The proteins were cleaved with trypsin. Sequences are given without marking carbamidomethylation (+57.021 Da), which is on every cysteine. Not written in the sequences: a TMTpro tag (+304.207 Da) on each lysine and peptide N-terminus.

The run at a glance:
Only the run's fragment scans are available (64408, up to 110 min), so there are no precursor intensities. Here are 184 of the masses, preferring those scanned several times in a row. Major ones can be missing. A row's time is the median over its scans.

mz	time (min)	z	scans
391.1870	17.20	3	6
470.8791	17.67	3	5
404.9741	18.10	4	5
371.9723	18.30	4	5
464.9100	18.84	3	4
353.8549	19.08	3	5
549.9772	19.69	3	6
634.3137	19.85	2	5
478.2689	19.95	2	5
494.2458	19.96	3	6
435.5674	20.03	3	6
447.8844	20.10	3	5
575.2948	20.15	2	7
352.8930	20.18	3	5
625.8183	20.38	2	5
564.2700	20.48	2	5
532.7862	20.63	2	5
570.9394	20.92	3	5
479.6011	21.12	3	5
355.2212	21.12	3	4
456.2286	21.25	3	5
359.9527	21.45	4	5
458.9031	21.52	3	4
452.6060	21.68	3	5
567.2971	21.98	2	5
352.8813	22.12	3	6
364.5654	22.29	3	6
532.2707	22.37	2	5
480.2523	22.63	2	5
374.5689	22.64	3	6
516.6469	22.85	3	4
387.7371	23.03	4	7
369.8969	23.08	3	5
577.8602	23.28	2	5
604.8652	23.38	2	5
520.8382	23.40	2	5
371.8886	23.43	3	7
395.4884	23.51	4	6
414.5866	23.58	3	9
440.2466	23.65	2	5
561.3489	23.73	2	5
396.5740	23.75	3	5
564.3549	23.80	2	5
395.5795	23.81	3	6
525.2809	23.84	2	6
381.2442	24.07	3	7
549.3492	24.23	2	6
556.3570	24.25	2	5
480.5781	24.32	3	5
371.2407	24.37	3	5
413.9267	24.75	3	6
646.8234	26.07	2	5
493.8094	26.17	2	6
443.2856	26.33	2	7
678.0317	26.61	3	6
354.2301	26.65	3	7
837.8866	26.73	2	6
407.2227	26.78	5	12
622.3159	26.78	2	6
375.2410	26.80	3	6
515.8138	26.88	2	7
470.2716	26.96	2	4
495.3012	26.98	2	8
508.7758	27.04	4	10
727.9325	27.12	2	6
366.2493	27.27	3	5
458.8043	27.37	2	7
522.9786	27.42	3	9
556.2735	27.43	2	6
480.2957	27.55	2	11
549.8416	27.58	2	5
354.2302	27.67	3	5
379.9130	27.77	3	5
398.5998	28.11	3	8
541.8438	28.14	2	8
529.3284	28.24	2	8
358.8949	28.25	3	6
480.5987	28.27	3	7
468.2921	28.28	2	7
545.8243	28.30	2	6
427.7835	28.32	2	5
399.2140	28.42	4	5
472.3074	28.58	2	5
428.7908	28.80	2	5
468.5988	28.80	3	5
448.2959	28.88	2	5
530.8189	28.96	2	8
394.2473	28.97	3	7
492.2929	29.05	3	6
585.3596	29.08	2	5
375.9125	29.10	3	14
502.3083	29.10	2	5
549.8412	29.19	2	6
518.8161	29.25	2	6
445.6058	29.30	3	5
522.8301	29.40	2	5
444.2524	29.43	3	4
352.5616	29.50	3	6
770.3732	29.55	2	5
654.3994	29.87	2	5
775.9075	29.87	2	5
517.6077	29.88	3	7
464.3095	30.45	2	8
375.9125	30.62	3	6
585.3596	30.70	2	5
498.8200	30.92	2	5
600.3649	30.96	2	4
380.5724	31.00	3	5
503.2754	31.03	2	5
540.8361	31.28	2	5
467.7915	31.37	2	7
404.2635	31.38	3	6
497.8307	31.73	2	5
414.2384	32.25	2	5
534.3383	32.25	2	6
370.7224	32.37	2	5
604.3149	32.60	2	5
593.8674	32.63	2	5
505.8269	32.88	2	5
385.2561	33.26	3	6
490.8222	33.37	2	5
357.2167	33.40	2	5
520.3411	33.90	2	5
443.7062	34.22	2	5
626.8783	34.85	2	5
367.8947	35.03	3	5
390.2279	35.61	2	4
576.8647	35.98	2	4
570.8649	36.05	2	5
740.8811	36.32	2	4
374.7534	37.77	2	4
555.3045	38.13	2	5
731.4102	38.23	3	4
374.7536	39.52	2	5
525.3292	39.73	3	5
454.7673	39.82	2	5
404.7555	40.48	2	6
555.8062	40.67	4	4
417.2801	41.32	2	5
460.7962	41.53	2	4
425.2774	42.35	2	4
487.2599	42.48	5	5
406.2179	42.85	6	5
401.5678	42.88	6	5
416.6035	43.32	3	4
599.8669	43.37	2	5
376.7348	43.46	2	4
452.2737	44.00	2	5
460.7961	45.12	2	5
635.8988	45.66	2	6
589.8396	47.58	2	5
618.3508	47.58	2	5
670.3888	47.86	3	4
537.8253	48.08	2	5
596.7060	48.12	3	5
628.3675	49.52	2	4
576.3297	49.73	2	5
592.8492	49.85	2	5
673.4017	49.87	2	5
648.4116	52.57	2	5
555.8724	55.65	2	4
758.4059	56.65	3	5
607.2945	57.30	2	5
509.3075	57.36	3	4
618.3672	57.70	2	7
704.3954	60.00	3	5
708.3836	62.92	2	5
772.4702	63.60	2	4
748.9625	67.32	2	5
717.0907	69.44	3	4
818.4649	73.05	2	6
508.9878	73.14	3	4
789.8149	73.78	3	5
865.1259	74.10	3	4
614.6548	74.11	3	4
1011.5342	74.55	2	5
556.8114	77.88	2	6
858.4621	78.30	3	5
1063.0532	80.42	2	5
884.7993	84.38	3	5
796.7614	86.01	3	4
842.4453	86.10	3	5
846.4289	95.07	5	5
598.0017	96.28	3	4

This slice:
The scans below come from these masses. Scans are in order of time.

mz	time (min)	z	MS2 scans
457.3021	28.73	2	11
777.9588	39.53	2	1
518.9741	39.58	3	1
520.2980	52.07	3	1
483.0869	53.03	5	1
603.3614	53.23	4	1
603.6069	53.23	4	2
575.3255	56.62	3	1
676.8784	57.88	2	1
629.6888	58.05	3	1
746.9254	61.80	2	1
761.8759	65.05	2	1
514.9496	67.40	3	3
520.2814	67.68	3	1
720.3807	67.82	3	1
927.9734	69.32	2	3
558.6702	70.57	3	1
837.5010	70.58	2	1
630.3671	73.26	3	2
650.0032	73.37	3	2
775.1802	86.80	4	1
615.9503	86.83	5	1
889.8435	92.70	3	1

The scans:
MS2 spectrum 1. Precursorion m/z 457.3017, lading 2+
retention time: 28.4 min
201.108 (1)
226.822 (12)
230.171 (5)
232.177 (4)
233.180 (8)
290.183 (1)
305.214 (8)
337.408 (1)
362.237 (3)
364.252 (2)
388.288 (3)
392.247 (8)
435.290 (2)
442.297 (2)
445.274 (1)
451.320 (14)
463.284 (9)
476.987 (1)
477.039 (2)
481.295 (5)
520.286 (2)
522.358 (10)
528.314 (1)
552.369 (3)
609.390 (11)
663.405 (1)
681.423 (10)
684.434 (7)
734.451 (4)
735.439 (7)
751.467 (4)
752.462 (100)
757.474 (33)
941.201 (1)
Identified fragments: no ion series assigned
Top candidate: no peptide assigned

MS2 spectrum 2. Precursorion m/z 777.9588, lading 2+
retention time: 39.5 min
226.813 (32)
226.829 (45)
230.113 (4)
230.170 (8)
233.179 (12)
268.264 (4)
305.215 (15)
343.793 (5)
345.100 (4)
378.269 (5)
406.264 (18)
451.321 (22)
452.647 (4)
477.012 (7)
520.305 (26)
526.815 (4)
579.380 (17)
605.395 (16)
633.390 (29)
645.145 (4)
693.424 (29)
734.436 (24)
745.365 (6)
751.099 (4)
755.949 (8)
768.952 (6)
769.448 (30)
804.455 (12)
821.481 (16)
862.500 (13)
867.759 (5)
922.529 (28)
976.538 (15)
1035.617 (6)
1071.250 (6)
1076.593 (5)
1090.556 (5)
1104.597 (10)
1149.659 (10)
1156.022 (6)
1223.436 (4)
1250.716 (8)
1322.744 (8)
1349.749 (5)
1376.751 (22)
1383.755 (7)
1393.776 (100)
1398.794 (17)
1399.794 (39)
Identified fragments:
m/z 451.321: y1 +K
m/z 579.380: y2 +Q
m/z 693.424: y3 +N
m/z 821.481: y4 +Q
m/z 922.529: y5 +T
m/z 1035.617: y6 +I
m/z 1149.659: y7 +N
m/z 406.264: b1 +T
m/z 520.305: b2 +N
m/z 633.390: b3 +I
m/z 734.436: b4 +T
m/z 862.500: b5 +Q
m/z 976.538: b6 +N
m/z 1104.597: b7 +Q
m/z 804.455: y4-NH3
m/z 378.269: a1
m/z 605.395: a3
m/z 768.952: parent-H2O 2+
m/z 769.448: parent-NH3 2+
m/z 230.113: int TQ
m/z 305.215: cleaved tag
Top candidate: TNITQNQK (99%)

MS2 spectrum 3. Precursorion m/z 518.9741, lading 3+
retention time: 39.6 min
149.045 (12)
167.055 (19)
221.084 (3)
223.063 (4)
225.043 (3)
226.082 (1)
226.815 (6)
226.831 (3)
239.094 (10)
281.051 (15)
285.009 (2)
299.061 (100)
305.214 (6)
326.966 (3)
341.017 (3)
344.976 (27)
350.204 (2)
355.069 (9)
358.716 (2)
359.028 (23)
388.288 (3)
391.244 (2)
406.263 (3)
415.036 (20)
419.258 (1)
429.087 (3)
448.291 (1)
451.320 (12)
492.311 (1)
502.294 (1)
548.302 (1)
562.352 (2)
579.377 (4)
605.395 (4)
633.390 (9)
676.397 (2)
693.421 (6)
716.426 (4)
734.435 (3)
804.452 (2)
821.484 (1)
Same neutral mass as scan 2, at another charge and at about the same time. Recurring here: that scan's b1, b3, b4, y1, y2, y3 and y4.
Identified fragments:
m/z 451.320: y1 +K
m/z 579.377: y2 +Q
m/z 693.421: y3 +N
m/z 821.484: y4 +Q
m/z 406.263: b1 +T
m/z 633.390: b3 +NI
m/z 734.435: b4 +T
m/z 562.352: y2-NH3
m/z 676.397: y3-NH3
m/z 804.452: y4-NH3
m/z 502.294: b2-H2O
m/z 716.426: b4-H2O
m/z 492.311: a2
m/z 605.395: a3
m/z 305.214: cleaved tag
Top candidate: TNITQNQK (99%)

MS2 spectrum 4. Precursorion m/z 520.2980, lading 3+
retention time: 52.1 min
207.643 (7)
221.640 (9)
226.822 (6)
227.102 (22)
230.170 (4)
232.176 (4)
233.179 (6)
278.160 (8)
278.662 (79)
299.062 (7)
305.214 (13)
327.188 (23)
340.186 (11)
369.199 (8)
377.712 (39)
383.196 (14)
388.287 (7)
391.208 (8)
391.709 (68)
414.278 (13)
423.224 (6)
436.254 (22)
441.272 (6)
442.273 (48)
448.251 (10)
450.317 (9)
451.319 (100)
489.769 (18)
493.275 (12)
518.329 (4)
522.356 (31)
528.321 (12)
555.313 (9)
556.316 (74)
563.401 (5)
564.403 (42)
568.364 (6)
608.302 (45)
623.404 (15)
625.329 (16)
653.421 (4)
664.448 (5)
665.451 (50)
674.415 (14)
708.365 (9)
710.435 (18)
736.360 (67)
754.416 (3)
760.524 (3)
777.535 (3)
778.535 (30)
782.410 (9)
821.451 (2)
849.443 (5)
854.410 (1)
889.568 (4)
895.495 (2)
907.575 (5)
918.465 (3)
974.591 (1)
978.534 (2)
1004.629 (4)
Identified fragments:
m/z 451.319: y1 +K
m/z 522.356: y2 +A
m/z 623.404: y3 +T
m/z 710.435: y4 +S
m/z 436.254: b1 +M
m/z 493.275: b2 +G
m/z 608.302: b3 +D
m/z 736.360: b4 +Q
m/z 849.443: b5 +L
m/z 918.465: b6-H2O
m/z 708.365: a4
m/z 821.451: a5
m/z 305.214: cleaved tag
Top candidate: MGDQLSTAK (99%)
Likely interfering peptide: HNPELTLK/3 at m/z 520.65, with b2 556.316, y2 564.403, y3 665.451, y4 778.535, b4 782.410, b5 895.495, y5 907.575, y6 1004.629

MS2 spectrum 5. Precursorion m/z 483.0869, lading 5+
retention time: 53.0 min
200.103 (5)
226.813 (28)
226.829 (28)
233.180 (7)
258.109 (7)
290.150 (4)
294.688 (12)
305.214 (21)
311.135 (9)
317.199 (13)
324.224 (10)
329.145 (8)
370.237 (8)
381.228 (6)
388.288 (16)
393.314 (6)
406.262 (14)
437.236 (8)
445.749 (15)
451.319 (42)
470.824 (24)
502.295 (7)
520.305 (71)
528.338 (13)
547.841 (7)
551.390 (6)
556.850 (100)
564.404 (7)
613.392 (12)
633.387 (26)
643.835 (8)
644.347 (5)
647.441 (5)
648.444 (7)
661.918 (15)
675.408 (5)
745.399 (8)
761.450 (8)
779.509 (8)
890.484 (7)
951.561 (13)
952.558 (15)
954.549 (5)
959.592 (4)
Identified fragments:
m/z 451.319: y1 +K
m/z 470.824: y3 2+ +GK
m/z 528.338: y4 2+ +N(deam)
m/z 556.850: y5 2+ +G
m/z 613.392: y6 2+ +L
m/z 661.918: y7 2+ +P
m/z 406.262: b1 +T
m/z 520.305: b2 +N
m/z 633.387: b3 +L
m/z 761.450: b4 +Q
m/z 890.484: b5 +E
m/z 502.295: b2-H2O
m/z 200.103: int AQ
m/z 258.109: int QE
m/z 311.135: int QEA-H2O
m/z 329.145: int QEA
m/z 305.214: cleaved tag
Top candidate: TNLQEAQPLGN(deam)GKK (98%)

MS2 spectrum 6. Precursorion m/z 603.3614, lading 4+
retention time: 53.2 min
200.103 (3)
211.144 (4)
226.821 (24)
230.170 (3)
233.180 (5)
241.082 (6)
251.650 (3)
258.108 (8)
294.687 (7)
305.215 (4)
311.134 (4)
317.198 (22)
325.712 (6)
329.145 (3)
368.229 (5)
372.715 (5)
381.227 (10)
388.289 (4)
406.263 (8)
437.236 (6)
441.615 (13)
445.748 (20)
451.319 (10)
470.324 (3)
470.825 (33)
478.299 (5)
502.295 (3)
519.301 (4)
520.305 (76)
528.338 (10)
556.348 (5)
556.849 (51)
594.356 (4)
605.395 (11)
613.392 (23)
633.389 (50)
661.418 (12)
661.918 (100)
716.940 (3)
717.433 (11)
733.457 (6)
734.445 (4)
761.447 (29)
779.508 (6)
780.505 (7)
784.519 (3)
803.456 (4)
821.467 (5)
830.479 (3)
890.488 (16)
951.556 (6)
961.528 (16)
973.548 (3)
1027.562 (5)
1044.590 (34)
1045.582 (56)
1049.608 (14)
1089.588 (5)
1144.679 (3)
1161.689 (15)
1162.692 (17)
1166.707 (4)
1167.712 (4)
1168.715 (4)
Compared with scan 5, the neutral mass is about 0.98 Da lighter. Recurring here: that scan's b1, b2, b3, b4, b5, y1 and y3 2+.
Identified fragments:
m/z 451.319: y1 +K
m/z 470.825: y3 2+ +GK
m/z 406.263: b1 +T
m/z 520.305: b2 +N
m/z 633.389: b3 +L
m/z 761.447: b4 +Q
m/z 890.488: b5 +E
m/z 961.528: b6 +A
m/z 1089.588: b7 +Q
m/z 716.940: y8-NH3 2+
m/z 502.295: b2-H2O
m/z 605.395: a3
m/z 733.457: a4
m/z 311.134: int QEA-H2O
m/z 329.145: int QEA
m/z 305.215: cleaved tag
Top candidate: TNLQEAQPLGNGKK (99%)

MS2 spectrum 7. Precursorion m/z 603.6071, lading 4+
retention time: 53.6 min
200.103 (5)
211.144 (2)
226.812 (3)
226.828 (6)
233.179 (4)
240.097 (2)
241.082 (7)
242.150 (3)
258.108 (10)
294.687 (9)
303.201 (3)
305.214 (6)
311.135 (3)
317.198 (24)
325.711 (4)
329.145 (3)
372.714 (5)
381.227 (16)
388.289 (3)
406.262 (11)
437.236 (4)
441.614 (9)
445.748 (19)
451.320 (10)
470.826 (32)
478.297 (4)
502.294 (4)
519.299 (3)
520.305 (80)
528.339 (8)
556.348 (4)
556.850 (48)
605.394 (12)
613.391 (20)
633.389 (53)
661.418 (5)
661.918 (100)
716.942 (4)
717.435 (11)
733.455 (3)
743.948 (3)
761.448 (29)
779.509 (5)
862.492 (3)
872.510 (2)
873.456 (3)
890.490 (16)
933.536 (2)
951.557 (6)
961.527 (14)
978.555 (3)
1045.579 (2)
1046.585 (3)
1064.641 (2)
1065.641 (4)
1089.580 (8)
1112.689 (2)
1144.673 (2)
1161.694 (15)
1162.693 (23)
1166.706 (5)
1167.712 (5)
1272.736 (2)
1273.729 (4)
The same neutral mass as scan 5, at another charge. Recurring here: scan 5's b4, b5, y1, y3 2+, y4 2+, y5 2+, y6 2+ and y7 2+.
Identified fragments:
m/z 451.320: y1 +K
m/z 470.826: y3 2+ +GK
m/z 528.339: y4 2+ +N(deam)
m/z 1112.689: y5 +G
m/z 556.850: y5 2+
m/z 613.391: y6 2+ +L
m/z 661.918: y7 2+ +P
m/z 441.614: y7 3+
m/z 406.262: b1 +T
m/z 520.305: b2 +N
m/z 633.389: b3 +L
m/z 761.448: b4 +Q
m/z 890.490: b5 +E
m/z 961.527: b6 +A
m/z 1089.580: b7 +Q
m/z 717.435: y8-NH3 2+
m/z 502.294: b2-H2O
m/z 873.456: b5-NH3
m/z 605.394: a3
m/z 733.455: a4
m/z 862.492: a5
m/z 933.536: a6
m/z 200.103: int AQ
m/z 211.144: int PL
m/z 240.097: int QE-H2O
m/z 242.150: int LQ
m/z 258.108: int QE
m/z 311.135: int QEA-H2O
m/z 329.145: int QEA
m/z 872.510: int PLGN(deam)GK
m/z 305.214: cleaved tag
Top candidate: TNLQEAQPLGN(deam)GKK (99%)

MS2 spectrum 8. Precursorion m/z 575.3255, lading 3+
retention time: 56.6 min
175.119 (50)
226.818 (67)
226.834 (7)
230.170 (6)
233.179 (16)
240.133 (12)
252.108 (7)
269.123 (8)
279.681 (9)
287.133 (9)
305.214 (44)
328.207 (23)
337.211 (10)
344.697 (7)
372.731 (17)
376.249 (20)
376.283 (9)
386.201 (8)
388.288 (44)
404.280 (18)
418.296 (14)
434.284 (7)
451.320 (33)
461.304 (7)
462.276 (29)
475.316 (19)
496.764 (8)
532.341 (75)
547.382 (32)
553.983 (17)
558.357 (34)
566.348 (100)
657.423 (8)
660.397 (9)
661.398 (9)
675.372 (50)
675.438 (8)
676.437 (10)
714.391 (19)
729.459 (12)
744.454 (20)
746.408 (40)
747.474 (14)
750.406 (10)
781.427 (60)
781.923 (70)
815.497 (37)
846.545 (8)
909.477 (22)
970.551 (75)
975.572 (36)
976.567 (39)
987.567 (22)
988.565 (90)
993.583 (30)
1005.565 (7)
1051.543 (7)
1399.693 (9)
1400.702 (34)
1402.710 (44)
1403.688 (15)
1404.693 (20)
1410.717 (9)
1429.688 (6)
Identified fragments:
m/z 175.119: y1 +R
m/z 675.372: y6
m/z 746.408: y7 +A
m/z 909.477: y8 +Y
m/z 1051.543: y10 +AA
m/z 376.249: b1 +A
m/z 475.316: b2 +V
m/z 744.454: b5 +TPA
m/z 815.497: b6 +A
m/z 558.357: b3-H2O
m/z 305.214: cleaved tag
Top candidate: AVTPAAYATGQTLR (99%)

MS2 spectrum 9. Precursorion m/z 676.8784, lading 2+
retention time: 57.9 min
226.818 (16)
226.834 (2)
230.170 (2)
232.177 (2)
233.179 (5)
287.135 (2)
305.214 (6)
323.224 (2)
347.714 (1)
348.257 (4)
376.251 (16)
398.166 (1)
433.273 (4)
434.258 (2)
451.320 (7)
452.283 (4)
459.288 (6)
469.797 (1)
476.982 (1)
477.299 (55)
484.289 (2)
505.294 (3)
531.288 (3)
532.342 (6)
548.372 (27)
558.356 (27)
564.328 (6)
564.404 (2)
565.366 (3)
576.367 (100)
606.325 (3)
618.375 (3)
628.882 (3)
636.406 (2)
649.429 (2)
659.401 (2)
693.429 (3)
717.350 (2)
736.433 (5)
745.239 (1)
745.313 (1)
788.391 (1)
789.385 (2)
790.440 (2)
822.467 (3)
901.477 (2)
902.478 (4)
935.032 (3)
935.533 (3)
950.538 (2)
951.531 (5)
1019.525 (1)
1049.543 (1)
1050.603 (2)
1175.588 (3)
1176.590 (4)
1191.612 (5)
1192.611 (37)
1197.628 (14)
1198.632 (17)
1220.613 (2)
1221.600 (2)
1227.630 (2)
Identified fragments:
m/z 531.288: y4
m/z 717.350: y6 +GE
m/z 788.391: y7 +A
m/z 901.477: y8 +L
m/z 452.283: b1 +F
m/z 565.366: b2 +L
m/z 636.406: b3 +A
m/z 693.429: b4 +G
m/z 822.467: b5 +E
m/z 950.538: b6 +Q
m/z 287.135: y2-NH3
m/z 305.214: cleaved tag
Top candidate: FLAGEQVER (90%)

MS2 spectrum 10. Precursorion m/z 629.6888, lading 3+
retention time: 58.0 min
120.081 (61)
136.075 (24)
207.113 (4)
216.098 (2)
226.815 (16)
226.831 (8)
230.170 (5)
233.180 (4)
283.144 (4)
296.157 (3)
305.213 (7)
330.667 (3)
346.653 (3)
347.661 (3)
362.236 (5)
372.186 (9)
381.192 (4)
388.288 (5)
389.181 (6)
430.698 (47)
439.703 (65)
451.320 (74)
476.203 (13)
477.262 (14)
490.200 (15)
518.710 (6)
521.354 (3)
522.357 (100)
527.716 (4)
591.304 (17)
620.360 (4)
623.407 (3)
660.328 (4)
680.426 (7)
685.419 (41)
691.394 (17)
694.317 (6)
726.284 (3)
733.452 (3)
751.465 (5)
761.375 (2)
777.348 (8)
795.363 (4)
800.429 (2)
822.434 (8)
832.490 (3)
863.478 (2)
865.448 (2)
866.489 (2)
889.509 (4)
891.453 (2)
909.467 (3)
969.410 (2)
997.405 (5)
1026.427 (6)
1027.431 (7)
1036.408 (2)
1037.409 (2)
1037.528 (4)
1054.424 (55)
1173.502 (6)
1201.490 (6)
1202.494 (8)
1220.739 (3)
Identified fragments:
m/z 451.320: y1 +K
m/z 522.357: y2 +A
m/z 623.407: y3 +T
m/z 680.426: y4 +G
m/z 751.465: y5 +A
m/z 620.360: b3 +VES
m/z 691.394: b4 +A
m/z 822.434: b5 +M
m/z 909.467: b6 +S
m/z 1037.528: b7 +Q
m/z 733.452: y5-H2O
m/z 891.453: b6-H2O
m/z 305.213: cleaved tag
Top candidate: VESAMSQVAGTAK (99%)

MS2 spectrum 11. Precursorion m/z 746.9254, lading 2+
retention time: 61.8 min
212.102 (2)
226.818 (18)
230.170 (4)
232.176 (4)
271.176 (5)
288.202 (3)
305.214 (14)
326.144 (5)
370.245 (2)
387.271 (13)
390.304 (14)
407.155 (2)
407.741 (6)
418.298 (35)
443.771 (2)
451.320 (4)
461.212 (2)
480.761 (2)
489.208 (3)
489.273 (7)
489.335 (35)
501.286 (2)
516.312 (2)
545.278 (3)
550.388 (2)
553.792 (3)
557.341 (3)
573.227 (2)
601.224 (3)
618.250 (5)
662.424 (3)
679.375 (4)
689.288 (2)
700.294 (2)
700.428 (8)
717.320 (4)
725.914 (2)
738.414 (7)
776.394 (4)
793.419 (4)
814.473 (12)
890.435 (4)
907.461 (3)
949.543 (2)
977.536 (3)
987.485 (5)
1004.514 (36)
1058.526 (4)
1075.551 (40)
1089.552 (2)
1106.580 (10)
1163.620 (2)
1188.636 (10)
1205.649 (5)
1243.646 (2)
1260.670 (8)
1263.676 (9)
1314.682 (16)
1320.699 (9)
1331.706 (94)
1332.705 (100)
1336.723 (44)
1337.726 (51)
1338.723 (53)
Identified fragments:
m/z 288.202: y2 +LR
m/z 387.271: y3 +V
m/z 516.312: y4 +E
m/z 679.375: y5 +Y
m/z 793.419: y6 +N
m/z 907.461: y7 +N
m/z 1004.514: y8 +P
m/z 1075.551: y9 +A
m/z 418.298: b1 +I
m/z 489.335: b2 +A
m/z 700.428: b4 +PN
m/z 814.473: b5 +N
m/z 977.536: b6 +Y
m/z 1106.580: b7 +E
m/z 1205.649: b8 +V
m/z 271.176: y2-NH3
m/z 370.245: y3-NH3
m/z 776.394: y6-NH3
m/z 890.435: y7-NH3
m/z 987.485: y8-NH3
m/z 1058.526: y9-NH3
m/z 1089.552: b7-NH3
m/z 390.304: a1
m/z 949.543: a6
m/z 738.414: parent-NH3 2+
m/z 326.144: int PNN
m/z 407.155: int NYE
m/z 489.208: int PNNY
m/z 618.250: int PNNYE
m/z 717.320: int PNNYEV
m/z 305.214: cleaved tag
Top candidate: IAPNNYEVLR (99%)

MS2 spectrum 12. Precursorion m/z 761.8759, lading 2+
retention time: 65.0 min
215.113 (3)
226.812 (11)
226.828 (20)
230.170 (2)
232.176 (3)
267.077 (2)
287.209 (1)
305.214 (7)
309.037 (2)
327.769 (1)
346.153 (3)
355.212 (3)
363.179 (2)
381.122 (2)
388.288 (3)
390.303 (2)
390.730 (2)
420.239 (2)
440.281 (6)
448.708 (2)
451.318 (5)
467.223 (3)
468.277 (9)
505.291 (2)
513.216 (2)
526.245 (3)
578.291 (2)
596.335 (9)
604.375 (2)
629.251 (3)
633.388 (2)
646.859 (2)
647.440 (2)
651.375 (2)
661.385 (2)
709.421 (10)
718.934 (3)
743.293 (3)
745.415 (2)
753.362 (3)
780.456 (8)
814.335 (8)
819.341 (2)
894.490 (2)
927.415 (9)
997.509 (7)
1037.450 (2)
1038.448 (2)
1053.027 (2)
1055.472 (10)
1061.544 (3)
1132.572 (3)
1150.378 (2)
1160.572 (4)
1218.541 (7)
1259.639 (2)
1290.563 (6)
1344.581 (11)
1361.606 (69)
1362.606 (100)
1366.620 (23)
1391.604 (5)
Identified fragments: no ion series assigned
Top candidate: no peptide assigned

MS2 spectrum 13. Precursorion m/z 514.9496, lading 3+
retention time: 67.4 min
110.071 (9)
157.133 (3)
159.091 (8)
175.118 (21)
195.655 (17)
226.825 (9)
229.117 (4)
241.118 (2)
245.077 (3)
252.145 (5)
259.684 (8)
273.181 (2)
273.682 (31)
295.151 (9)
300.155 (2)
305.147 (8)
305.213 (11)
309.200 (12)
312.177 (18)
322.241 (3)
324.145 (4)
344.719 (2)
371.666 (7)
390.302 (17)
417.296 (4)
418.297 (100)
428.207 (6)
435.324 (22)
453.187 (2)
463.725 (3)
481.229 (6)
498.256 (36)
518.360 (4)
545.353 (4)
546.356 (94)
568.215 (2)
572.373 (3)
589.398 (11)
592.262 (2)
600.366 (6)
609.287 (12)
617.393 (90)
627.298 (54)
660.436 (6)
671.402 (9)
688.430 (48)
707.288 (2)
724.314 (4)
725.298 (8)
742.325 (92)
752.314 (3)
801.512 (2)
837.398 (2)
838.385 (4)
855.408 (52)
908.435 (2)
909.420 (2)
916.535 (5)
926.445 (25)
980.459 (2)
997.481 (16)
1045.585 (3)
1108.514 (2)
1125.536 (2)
Identified fragments:
m/z 175.118: y1 +R
m/z 312.177: y2 +H
m/z 498.256: y3 +W
m/z 627.298: y4 +E
m/z 742.325: y5 +D
m/z 371.666: y5 2+
m/z 855.408: y6 +L
m/z 428.207: y6 2+
m/z 926.445: y7 +A
m/z 463.725: y7 2+
m/z 997.481: y8 +A
m/z 1125.536: y9 +Q
m/z 418.297: b1 +I
m/z 546.356: b2 +Q
m/z 617.393: b3 +A
m/z 688.430: b4 +A
m/z 801.512: b5 +L
m/z 916.535: b6 +D
m/z 1045.585: b7 +E
m/z 295.151: y2-NH3
m/z 481.229: y3-NH3
m/z 241.118: y3-NH3 2+
m/z 609.287: y4-H2O
m/z 305.147: y4-H2O 2+
m/z 724.314: y5-H2O
m/z 725.298: y5-NH3
m/z 837.398: y6-H2O
m/z 838.385: y6-NH3
m/z 908.435: y7-H2O
m/z 909.420: y7-NH3
m/z 980.459: y8-NH3
m/z 1108.514: y9-NH3
m/z 600.366: b3-NH3
m/z 671.402: b4-NH3
m/z 390.302: a1
m/z 518.360: a2
m/z 589.398: a3
m/z 660.436: a4
m/z 229.117: int LD
m/z 245.077: int DE
m/z 300.155: int ALD
m/z 324.145: int WH
m/z 453.187: int EWH
m/z 568.215: int DEWH
m/z 110.071: Imm-H
m/z 159.091: Imm-W
m/z 305.213: cleaved tag
Top candidate: IQAALDEWHR (99%)

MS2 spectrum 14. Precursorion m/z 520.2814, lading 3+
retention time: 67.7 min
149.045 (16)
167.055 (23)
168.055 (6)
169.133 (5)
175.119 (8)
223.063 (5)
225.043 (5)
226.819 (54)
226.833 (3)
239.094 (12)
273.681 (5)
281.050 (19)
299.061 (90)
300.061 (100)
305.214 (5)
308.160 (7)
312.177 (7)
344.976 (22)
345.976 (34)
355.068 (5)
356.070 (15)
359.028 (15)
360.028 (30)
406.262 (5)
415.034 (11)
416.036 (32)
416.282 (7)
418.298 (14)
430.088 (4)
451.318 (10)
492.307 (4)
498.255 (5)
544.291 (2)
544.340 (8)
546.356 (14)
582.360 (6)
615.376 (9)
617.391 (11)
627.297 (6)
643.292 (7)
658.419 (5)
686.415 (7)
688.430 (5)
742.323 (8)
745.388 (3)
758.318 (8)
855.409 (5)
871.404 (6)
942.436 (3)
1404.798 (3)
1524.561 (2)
Identified fragments: no ion series assigned
Top candidate: unidentified

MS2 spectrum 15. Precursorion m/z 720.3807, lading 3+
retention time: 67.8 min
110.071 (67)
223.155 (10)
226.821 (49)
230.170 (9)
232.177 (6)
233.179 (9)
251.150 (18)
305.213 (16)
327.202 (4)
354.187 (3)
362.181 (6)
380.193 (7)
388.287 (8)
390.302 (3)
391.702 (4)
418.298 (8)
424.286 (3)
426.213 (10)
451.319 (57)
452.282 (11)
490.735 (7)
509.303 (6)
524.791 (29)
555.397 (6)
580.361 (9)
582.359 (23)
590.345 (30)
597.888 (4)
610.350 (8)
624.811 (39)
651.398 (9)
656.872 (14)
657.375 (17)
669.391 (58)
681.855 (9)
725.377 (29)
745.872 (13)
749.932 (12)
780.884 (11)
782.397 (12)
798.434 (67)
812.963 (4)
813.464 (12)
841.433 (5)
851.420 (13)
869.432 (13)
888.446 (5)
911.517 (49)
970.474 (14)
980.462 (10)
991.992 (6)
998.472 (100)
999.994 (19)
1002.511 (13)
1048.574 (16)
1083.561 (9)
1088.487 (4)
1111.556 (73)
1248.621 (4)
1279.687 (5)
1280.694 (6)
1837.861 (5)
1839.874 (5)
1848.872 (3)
Identified fragments:
m/z 451.319: y1 +K
m/z 582.359: y2 +M
m/z 669.391: y3 +S
m/z 798.434: y4 +E
m/z 911.517: y5 +L
m/z 1048.574: y6 +H
m/z 524.791: y6 2+
m/z 452.282: b1 +F
m/z 509.303: b2 +G
m/z 610.350: b3 +T
m/z 725.377: b4 +D
m/z 782.397: b5 +G
m/z 869.432: b6 +S
m/z 998.472: b7 +E
m/z 1111.556: b8 +I
m/z 1248.621: b9 +H
m/z 624.811: b9 2+
m/z 745.872: b11 2+ +LE
m/z 851.420: b6-H2O
m/z 980.462: b7-H2O
m/z 424.286: a1
m/z 841.433: a6
m/z 970.474: a7
m/z 1083.561: a8
m/z 223.155: int IH-CO
m/z 251.150: int IH
m/z 362.181: int EIH-H2O
m/z 380.193: int EIH
m/z 110.071: Imm-H
m/z 305.213: cleaved tag
Top candidate: FGTDGSEIHLESMK (99%)

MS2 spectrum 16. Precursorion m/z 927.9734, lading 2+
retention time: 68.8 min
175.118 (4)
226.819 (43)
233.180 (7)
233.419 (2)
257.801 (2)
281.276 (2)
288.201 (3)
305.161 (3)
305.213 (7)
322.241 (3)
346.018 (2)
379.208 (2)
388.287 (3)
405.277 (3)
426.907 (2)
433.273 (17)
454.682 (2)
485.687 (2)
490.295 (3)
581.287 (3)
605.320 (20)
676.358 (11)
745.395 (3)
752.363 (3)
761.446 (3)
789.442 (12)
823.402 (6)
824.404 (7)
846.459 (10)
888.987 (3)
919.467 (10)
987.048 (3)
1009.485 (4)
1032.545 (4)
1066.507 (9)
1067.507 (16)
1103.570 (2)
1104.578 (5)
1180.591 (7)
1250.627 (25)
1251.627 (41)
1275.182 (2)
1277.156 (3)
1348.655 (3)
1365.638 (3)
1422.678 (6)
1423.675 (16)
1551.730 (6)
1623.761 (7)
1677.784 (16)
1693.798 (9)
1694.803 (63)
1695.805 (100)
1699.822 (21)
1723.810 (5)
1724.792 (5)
Identified fragments:
m/z 175.118: y1 +R
m/z 379.208: y3 +GF
m/z 752.363: y8
m/z 823.402: y9 +A
m/z 1009.485: y10 +W
m/z 1066.507: y11 +G
m/z 1250.627: y13 +AL
m/z 1422.678: y15 +GN(deam)
m/z 433.273: b1 +Q
m/z 490.295: b2 +G
m/z 605.320: b3 +N(deam)
m/z 676.358: b4 +A
m/z 789.442: b5 +L
m/z 846.459: b6 +G
m/z 1032.545: b7 +W
m/z 1103.570: b8 +A
m/z 305.161: y2-NH3
m/z 581.287: y12-H2O 2+
m/z 405.277: a1
m/z 761.446: a5
m/z 919.467: parent-NH3 2+
m/z 305.213: cleaved tag
Top candidate: QGN(deam)ALGWATAGGSGFR (99%)

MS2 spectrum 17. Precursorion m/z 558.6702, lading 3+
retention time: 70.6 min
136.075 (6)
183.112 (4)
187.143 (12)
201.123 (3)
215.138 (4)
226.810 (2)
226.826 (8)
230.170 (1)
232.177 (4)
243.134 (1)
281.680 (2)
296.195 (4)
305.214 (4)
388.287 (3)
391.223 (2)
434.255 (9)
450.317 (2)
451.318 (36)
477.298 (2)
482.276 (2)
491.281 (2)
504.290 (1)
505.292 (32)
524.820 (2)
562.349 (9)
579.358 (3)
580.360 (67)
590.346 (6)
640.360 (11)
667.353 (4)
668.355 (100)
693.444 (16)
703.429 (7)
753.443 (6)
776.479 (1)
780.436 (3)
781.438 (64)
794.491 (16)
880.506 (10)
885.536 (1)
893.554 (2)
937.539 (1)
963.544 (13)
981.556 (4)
Identified fragments:
m/z 451.318: y1 +K
m/z 580.360: y2 +E
m/z 693.444: y3 +I
m/z 794.491: y4 +T
m/z 893.554: y5 +V
m/z 434.255: b1 +E
m/z 505.292: b2 +A
m/z 668.355: b3 +Y
m/z 781.438: b4 +I
m/z 880.506: b5 +V
m/z 981.556: b6 +T
m/z 562.349: y2-H2O
m/z 281.680: y2-H2O 2+
m/z 776.479: y4-H2O
m/z 963.544: b6-H2O
m/z 477.298: a2
m/z 640.360: a3
m/z 753.443: a4
m/z 183.112: int VT-H2O
m/z 187.143: int TI-CO
m/z 201.123: int VT
m/z 215.138: int TI
m/z 243.134: int IE
m/z 136.075: Imm-Y
m/z 305.214: cleaved tag
Top candidate: EAYIVTIEK (99%)

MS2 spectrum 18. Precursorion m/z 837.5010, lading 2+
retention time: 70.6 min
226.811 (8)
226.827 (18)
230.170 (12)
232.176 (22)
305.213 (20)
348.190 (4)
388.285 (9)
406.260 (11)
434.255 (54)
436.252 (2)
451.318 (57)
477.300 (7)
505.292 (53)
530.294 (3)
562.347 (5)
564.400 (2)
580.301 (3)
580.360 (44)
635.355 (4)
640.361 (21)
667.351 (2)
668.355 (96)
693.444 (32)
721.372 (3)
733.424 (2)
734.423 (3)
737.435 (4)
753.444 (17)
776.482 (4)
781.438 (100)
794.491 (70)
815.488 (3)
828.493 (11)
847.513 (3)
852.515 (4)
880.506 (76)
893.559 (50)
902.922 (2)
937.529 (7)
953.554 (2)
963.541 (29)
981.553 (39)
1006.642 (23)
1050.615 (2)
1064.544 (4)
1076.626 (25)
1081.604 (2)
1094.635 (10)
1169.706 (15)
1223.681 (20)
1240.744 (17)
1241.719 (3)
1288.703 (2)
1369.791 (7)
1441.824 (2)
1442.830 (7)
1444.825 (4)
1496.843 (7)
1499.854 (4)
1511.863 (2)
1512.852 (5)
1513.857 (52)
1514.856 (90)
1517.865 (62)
Same neutral mass as scan 17, in a different charge state and at about the same time. Shared peaks include scan 17's b4, b5, b6, y1, y2, y3, y4 and y5.
Identified fragments:
m/z 451.318: y1 +K
m/z 580.360: y2 +E
m/z 693.444: y3 +I
m/z 794.491: y4 +T
m/z 893.559: y5 +V
m/z 1006.642: y6 +I
m/z 1169.706: y7 +Y
m/z 1240.744: y8 +A
m/z 434.255: b1 +E
m/z 505.292: b2 +A
m/z 668.355: b3 +Y
m/z 781.438: b4 +I
m/z 880.506: b5 +V
m/z 981.553: b6 +T
m/z 1094.635: b7 +I
m/z 1223.681: b8 +E
m/z 562.347: y2-H2O
m/z 776.482: y4-H2O
m/z 963.541: b6-H2O
m/z 1076.626: b7-H2O
m/z 406.260: a1
m/z 477.300: a2
m/z 640.361: a3
m/z 753.444: a4
m/z 852.515: a5
m/z 953.554: a6
m/z 828.493: parent-H2O 2+
m/z 348.190: int AYI
m/z 305.213: cleaved tag
Top candidate: EAYIVTIEK (99%)

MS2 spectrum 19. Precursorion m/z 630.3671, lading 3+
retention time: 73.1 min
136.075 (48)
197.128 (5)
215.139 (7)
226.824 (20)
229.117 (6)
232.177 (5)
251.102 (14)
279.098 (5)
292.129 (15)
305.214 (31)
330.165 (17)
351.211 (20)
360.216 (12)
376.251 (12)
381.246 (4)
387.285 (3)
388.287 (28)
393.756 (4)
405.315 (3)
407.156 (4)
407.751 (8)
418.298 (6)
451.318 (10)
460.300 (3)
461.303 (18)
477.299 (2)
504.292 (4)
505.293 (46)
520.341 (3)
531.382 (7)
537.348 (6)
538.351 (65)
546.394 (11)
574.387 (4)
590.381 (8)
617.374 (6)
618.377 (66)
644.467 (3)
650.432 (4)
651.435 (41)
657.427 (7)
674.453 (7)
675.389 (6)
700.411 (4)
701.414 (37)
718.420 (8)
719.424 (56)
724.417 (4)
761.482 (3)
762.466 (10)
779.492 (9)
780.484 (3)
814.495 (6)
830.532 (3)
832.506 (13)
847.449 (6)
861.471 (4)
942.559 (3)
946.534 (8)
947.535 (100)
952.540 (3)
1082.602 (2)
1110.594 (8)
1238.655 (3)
Identified fragments:
m/z 538.351: y2 +KS
m/z 651.435: y3 +L
m/z 779.492: y4 +Q
m/z 942.559: y5 +Y
m/z 376.251: b1 +A
m/z 505.293: b2 +E
m/z 618.377: b3 +I
m/z 719.424: b4 +T
m/z 832.506: b5 +L
m/z 947.535: b6 +D
m/z 1110.594: b7 +Y
m/z 1238.655: b8 +Q
m/z 520.341: y2-H2O
m/z 761.482: y4-H2O
m/z 762.466: y4-NH3
m/z 381.246: y4-H2O 2+
m/z 701.414: b4-H2O
m/z 814.495: b5-H2O
m/z 477.299: a2
m/z 590.381: a3
m/z 1082.602: a7
m/z 197.128: int IT-H2O
m/z 215.139: int IT
m/z 229.117: int LD
m/z 251.102: int DY-CO
m/z 279.098: int DY
m/z 292.129: int YQ
m/z 330.165: int TLD
m/z 407.156: int DYQ
m/z 546.394: int LK
m/z 674.453: int QLK
m/z 136.075: Imm-Y
m/z 305.214: cleaved tag
Top candidate: AEITLDYQLKS (99%)

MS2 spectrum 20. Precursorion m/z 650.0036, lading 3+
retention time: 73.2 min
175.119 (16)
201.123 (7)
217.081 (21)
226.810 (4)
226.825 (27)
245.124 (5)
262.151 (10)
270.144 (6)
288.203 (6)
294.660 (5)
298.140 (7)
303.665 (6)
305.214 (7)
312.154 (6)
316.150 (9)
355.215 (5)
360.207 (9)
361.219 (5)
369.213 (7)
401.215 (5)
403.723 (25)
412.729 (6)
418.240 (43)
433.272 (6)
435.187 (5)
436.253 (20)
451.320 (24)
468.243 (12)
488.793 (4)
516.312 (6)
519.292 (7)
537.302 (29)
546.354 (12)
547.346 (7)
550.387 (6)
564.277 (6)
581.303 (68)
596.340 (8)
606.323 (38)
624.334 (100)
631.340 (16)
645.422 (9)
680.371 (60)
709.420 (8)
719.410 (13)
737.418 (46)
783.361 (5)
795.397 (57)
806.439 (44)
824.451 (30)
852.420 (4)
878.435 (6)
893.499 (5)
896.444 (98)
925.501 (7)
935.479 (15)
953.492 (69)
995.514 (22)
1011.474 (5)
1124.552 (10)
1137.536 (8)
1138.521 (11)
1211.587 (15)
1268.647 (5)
Identified fragments:
m/z 175.119: y1 +R
m/z 262.151: y2 +S
m/z 361.219: y3 +V
m/z 418.240: y4 +G
m/z 581.303: y5 +Y
m/z 680.371: y6 +V
m/z 795.397: y7 +D
m/z 896.444: y8 +T
m/z 995.514: y9 +V
m/z 1124.552: y10 +E
m/z 1211.587: y11 +S
m/z 436.253: b1 +M
m/z 537.302: b2 +T
m/z 624.334: b3 +S
m/z 737.418: b4 +I
m/z 824.451: b5 +S
m/z 953.492: b6 +E
m/z 245.124: y2-NH3
m/z 401.215: y4-NH3
m/z 564.277: y5-NH3
m/z 878.435: y8-H2O
m/z 519.292: b2-H2O
m/z 606.323: b3-H2O
m/z 719.410: b4-H2O
m/z 806.439: b5-H2O
m/z 935.479: b6-H2O
m/z 596.340: a3
m/z 709.420: a4
m/z 925.501: a6
m/z 201.123: int SI
m/z 217.081: int SE
m/z 298.140: int SEV-H2O
m/z 316.150: int SEV
m/z 435.187: int DVYG
m/z 305.214: cleaved tag
Top candidate: MTSISEVTDVYGVSR (99%)

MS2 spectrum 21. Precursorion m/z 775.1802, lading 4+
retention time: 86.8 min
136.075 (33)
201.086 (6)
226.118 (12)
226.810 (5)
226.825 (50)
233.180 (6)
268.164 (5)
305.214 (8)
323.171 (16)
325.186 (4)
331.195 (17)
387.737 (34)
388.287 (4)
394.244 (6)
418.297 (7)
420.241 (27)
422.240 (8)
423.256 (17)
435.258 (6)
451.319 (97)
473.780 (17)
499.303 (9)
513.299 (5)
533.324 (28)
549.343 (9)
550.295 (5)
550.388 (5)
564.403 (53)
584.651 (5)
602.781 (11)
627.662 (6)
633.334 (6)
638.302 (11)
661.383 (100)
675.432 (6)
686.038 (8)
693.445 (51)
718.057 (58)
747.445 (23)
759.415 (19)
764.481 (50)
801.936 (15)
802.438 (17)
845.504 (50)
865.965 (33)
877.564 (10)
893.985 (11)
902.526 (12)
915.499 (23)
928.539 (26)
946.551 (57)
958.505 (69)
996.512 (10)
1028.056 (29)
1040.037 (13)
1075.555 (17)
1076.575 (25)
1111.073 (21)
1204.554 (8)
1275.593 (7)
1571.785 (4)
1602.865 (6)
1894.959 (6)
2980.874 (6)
Identified fragments:
m/z 451.319: y1 +K
m/z 564.403: y2 +L
m/z 693.445: y3 +E
m/z 764.481: y4 +A
m/z 877.564: y5 +L
m/z 1602.865: y12
m/z 801.936: y12 2+
m/z 865.965: y14 2+ +GA
m/z 915.499: y15 2+ +V
m/z 1028.056: y17 2+ +PQ
m/z 1076.575: y18 2+ +P
m/z 420.241: b1 +D
m/z 533.324: b2 +I
m/z 661.383: b3 +Q
m/z 845.504: b5 +LA
m/z 946.551: b6 +T
m/z 675.432: y3-H2O
m/z 928.539: b6-H2O
m/z 201.086: int AE
m/z 226.118: int PQ
m/z 323.171: int PPQ
m/z 325.186: int PQV
m/z 422.240: int PPQV
m/z 550.295: int PPQVGA
m/z 136.075: Imm-Y
m/z 305.214: cleaved tag
m/z 802.438: y12 2+ 13C
Top candidate: DIQLATPPQVGAPATEYAALAELK with a sodium ion in place of a proton (+21.982 Da); the site is not settled (90%)

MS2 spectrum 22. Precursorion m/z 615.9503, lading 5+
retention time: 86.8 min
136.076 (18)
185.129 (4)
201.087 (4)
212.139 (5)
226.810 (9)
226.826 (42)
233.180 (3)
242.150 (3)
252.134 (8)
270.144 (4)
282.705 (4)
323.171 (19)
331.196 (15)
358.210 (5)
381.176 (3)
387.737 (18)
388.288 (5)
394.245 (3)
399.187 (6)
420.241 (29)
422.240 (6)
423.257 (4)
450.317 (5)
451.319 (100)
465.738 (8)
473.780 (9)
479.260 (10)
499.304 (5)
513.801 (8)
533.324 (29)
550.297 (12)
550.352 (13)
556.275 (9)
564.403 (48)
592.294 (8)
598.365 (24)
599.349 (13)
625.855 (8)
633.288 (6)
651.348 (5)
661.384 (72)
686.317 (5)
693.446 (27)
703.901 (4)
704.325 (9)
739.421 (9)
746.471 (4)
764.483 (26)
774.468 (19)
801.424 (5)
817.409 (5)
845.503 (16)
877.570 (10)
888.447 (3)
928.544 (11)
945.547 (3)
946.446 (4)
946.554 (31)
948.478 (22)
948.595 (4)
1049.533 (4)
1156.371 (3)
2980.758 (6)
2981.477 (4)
Relative to scan 21, the neutral mass is about 21.98 Da lighter. The peaks in common include that scan's b3, b5, b6, y1, y2, y3, y4 and y5.
Identified fragments:
m/z 451.319: y1 +K
m/z 564.403: y2 +L
m/z 282.705: y2 2+
m/z 693.446: y3 +E
m/z 764.483: y4 +A
m/z 877.570: y5 +L
m/z 420.241: b1 +D
m/z 533.324: b2 +I
m/z 661.384: b3 +Q
m/z 774.468: b4 +L
m/z 845.503: b5 +A
m/z 946.554: b6 +T
m/z 746.471: y4-H2O
m/z 928.544: b6-H2O
m/z 185.129: int LA
m/z 201.087: int AE
m/z 242.150: int IQ
m/z 252.134: int ATP-H2O
m/z 270.144: int ATP
m/z 323.171: int PPQ
m/z 399.187: int PATE
m/z 422.240: int PPQV
m/z 479.260: int PPQVG
m/z 550.297: int PPQVGA
m/z 633.288: int PATEYA
m/z 136.076: Imm-Y
Top candidate: DIQLATPPQVGAPATEYAALAELK (99%)

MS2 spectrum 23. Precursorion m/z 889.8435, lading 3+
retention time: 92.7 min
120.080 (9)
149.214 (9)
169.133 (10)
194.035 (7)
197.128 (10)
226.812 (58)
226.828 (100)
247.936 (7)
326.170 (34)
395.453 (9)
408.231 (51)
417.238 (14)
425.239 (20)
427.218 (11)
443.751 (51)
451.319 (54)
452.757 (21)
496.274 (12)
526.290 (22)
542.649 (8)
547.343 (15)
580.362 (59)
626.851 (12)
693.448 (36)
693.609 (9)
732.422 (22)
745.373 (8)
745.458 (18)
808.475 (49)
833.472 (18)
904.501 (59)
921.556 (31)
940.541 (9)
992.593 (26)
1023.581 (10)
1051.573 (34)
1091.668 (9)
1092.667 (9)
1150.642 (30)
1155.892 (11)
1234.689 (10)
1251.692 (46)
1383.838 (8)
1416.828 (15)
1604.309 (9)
Identified fragments:
m/z 451.319: y1 +K
m/z 580.362: y2 +E
m/z 693.448: y3 +L
m/z 808.475: y4 +D
m/z 921.556: y5 +L
m/z 992.593: y6 +A
m/z 1091.668: y7 +V
m/z 1416.828: y10 +PVE
m/z 547.343: b2 +LE
m/z 732.422: b4 +GQ
m/z 833.472: b5 +T
m/z 904.501: b6 +A
m/z 1051.573: b7 +F
m/z 1150.642: b8 +V
m/z 1251.692: b9 +T
m/z 1023.581: y16-H2O 2+
m/z 169.133: int PV-CO
m/z 197.128: int PV
m/z 326.170: int PVE
m/z 425.239: int PVEV
m/z 427.218: int TPVE
m/z 496.274: int PVEVA
m/z 120.080: Imm-F
m/z 1092.667: y7 13C
Top candidate: LEGQTAFVTPVEVALDLEK (99%)

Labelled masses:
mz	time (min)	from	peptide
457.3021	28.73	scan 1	not assigned
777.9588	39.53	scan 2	TNITQNQK
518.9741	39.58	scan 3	TNITQNQK
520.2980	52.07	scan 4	MGDQLSTAK
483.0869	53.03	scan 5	TNLQEAQPLGN(deam)GKK
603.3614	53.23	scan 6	TNLQEAQPLGNGKK
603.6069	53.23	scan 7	TNLQEAQPLGN(deam)GKK
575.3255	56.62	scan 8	AVTPAAYATGQTLR
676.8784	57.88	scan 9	FLAGEQVER
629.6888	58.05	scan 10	VESAMSQVAGTAK
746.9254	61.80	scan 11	IAPNNYEVLR
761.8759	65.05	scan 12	not assigned
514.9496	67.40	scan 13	IQAALDEWHR
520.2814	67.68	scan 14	not assigned
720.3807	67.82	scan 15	FGTDGSEIHLESMK
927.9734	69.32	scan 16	QGN(deam)ALGWATAGGSGFR
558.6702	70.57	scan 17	EAYIVTIEK
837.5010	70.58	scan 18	EAYIVTIEK
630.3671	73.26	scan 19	AEITLDYQLKS
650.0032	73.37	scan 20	MTSISEVTDVYGVSR
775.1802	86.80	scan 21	DIQLATPPQVGAPATEYAALAELK plus a sodium ion in place of a proton (+21.982 Da), site not determined
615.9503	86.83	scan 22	DIQLATPPQVGAPATEYAALAELK
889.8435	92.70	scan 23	LEGQTAFVTPVEVALDLEK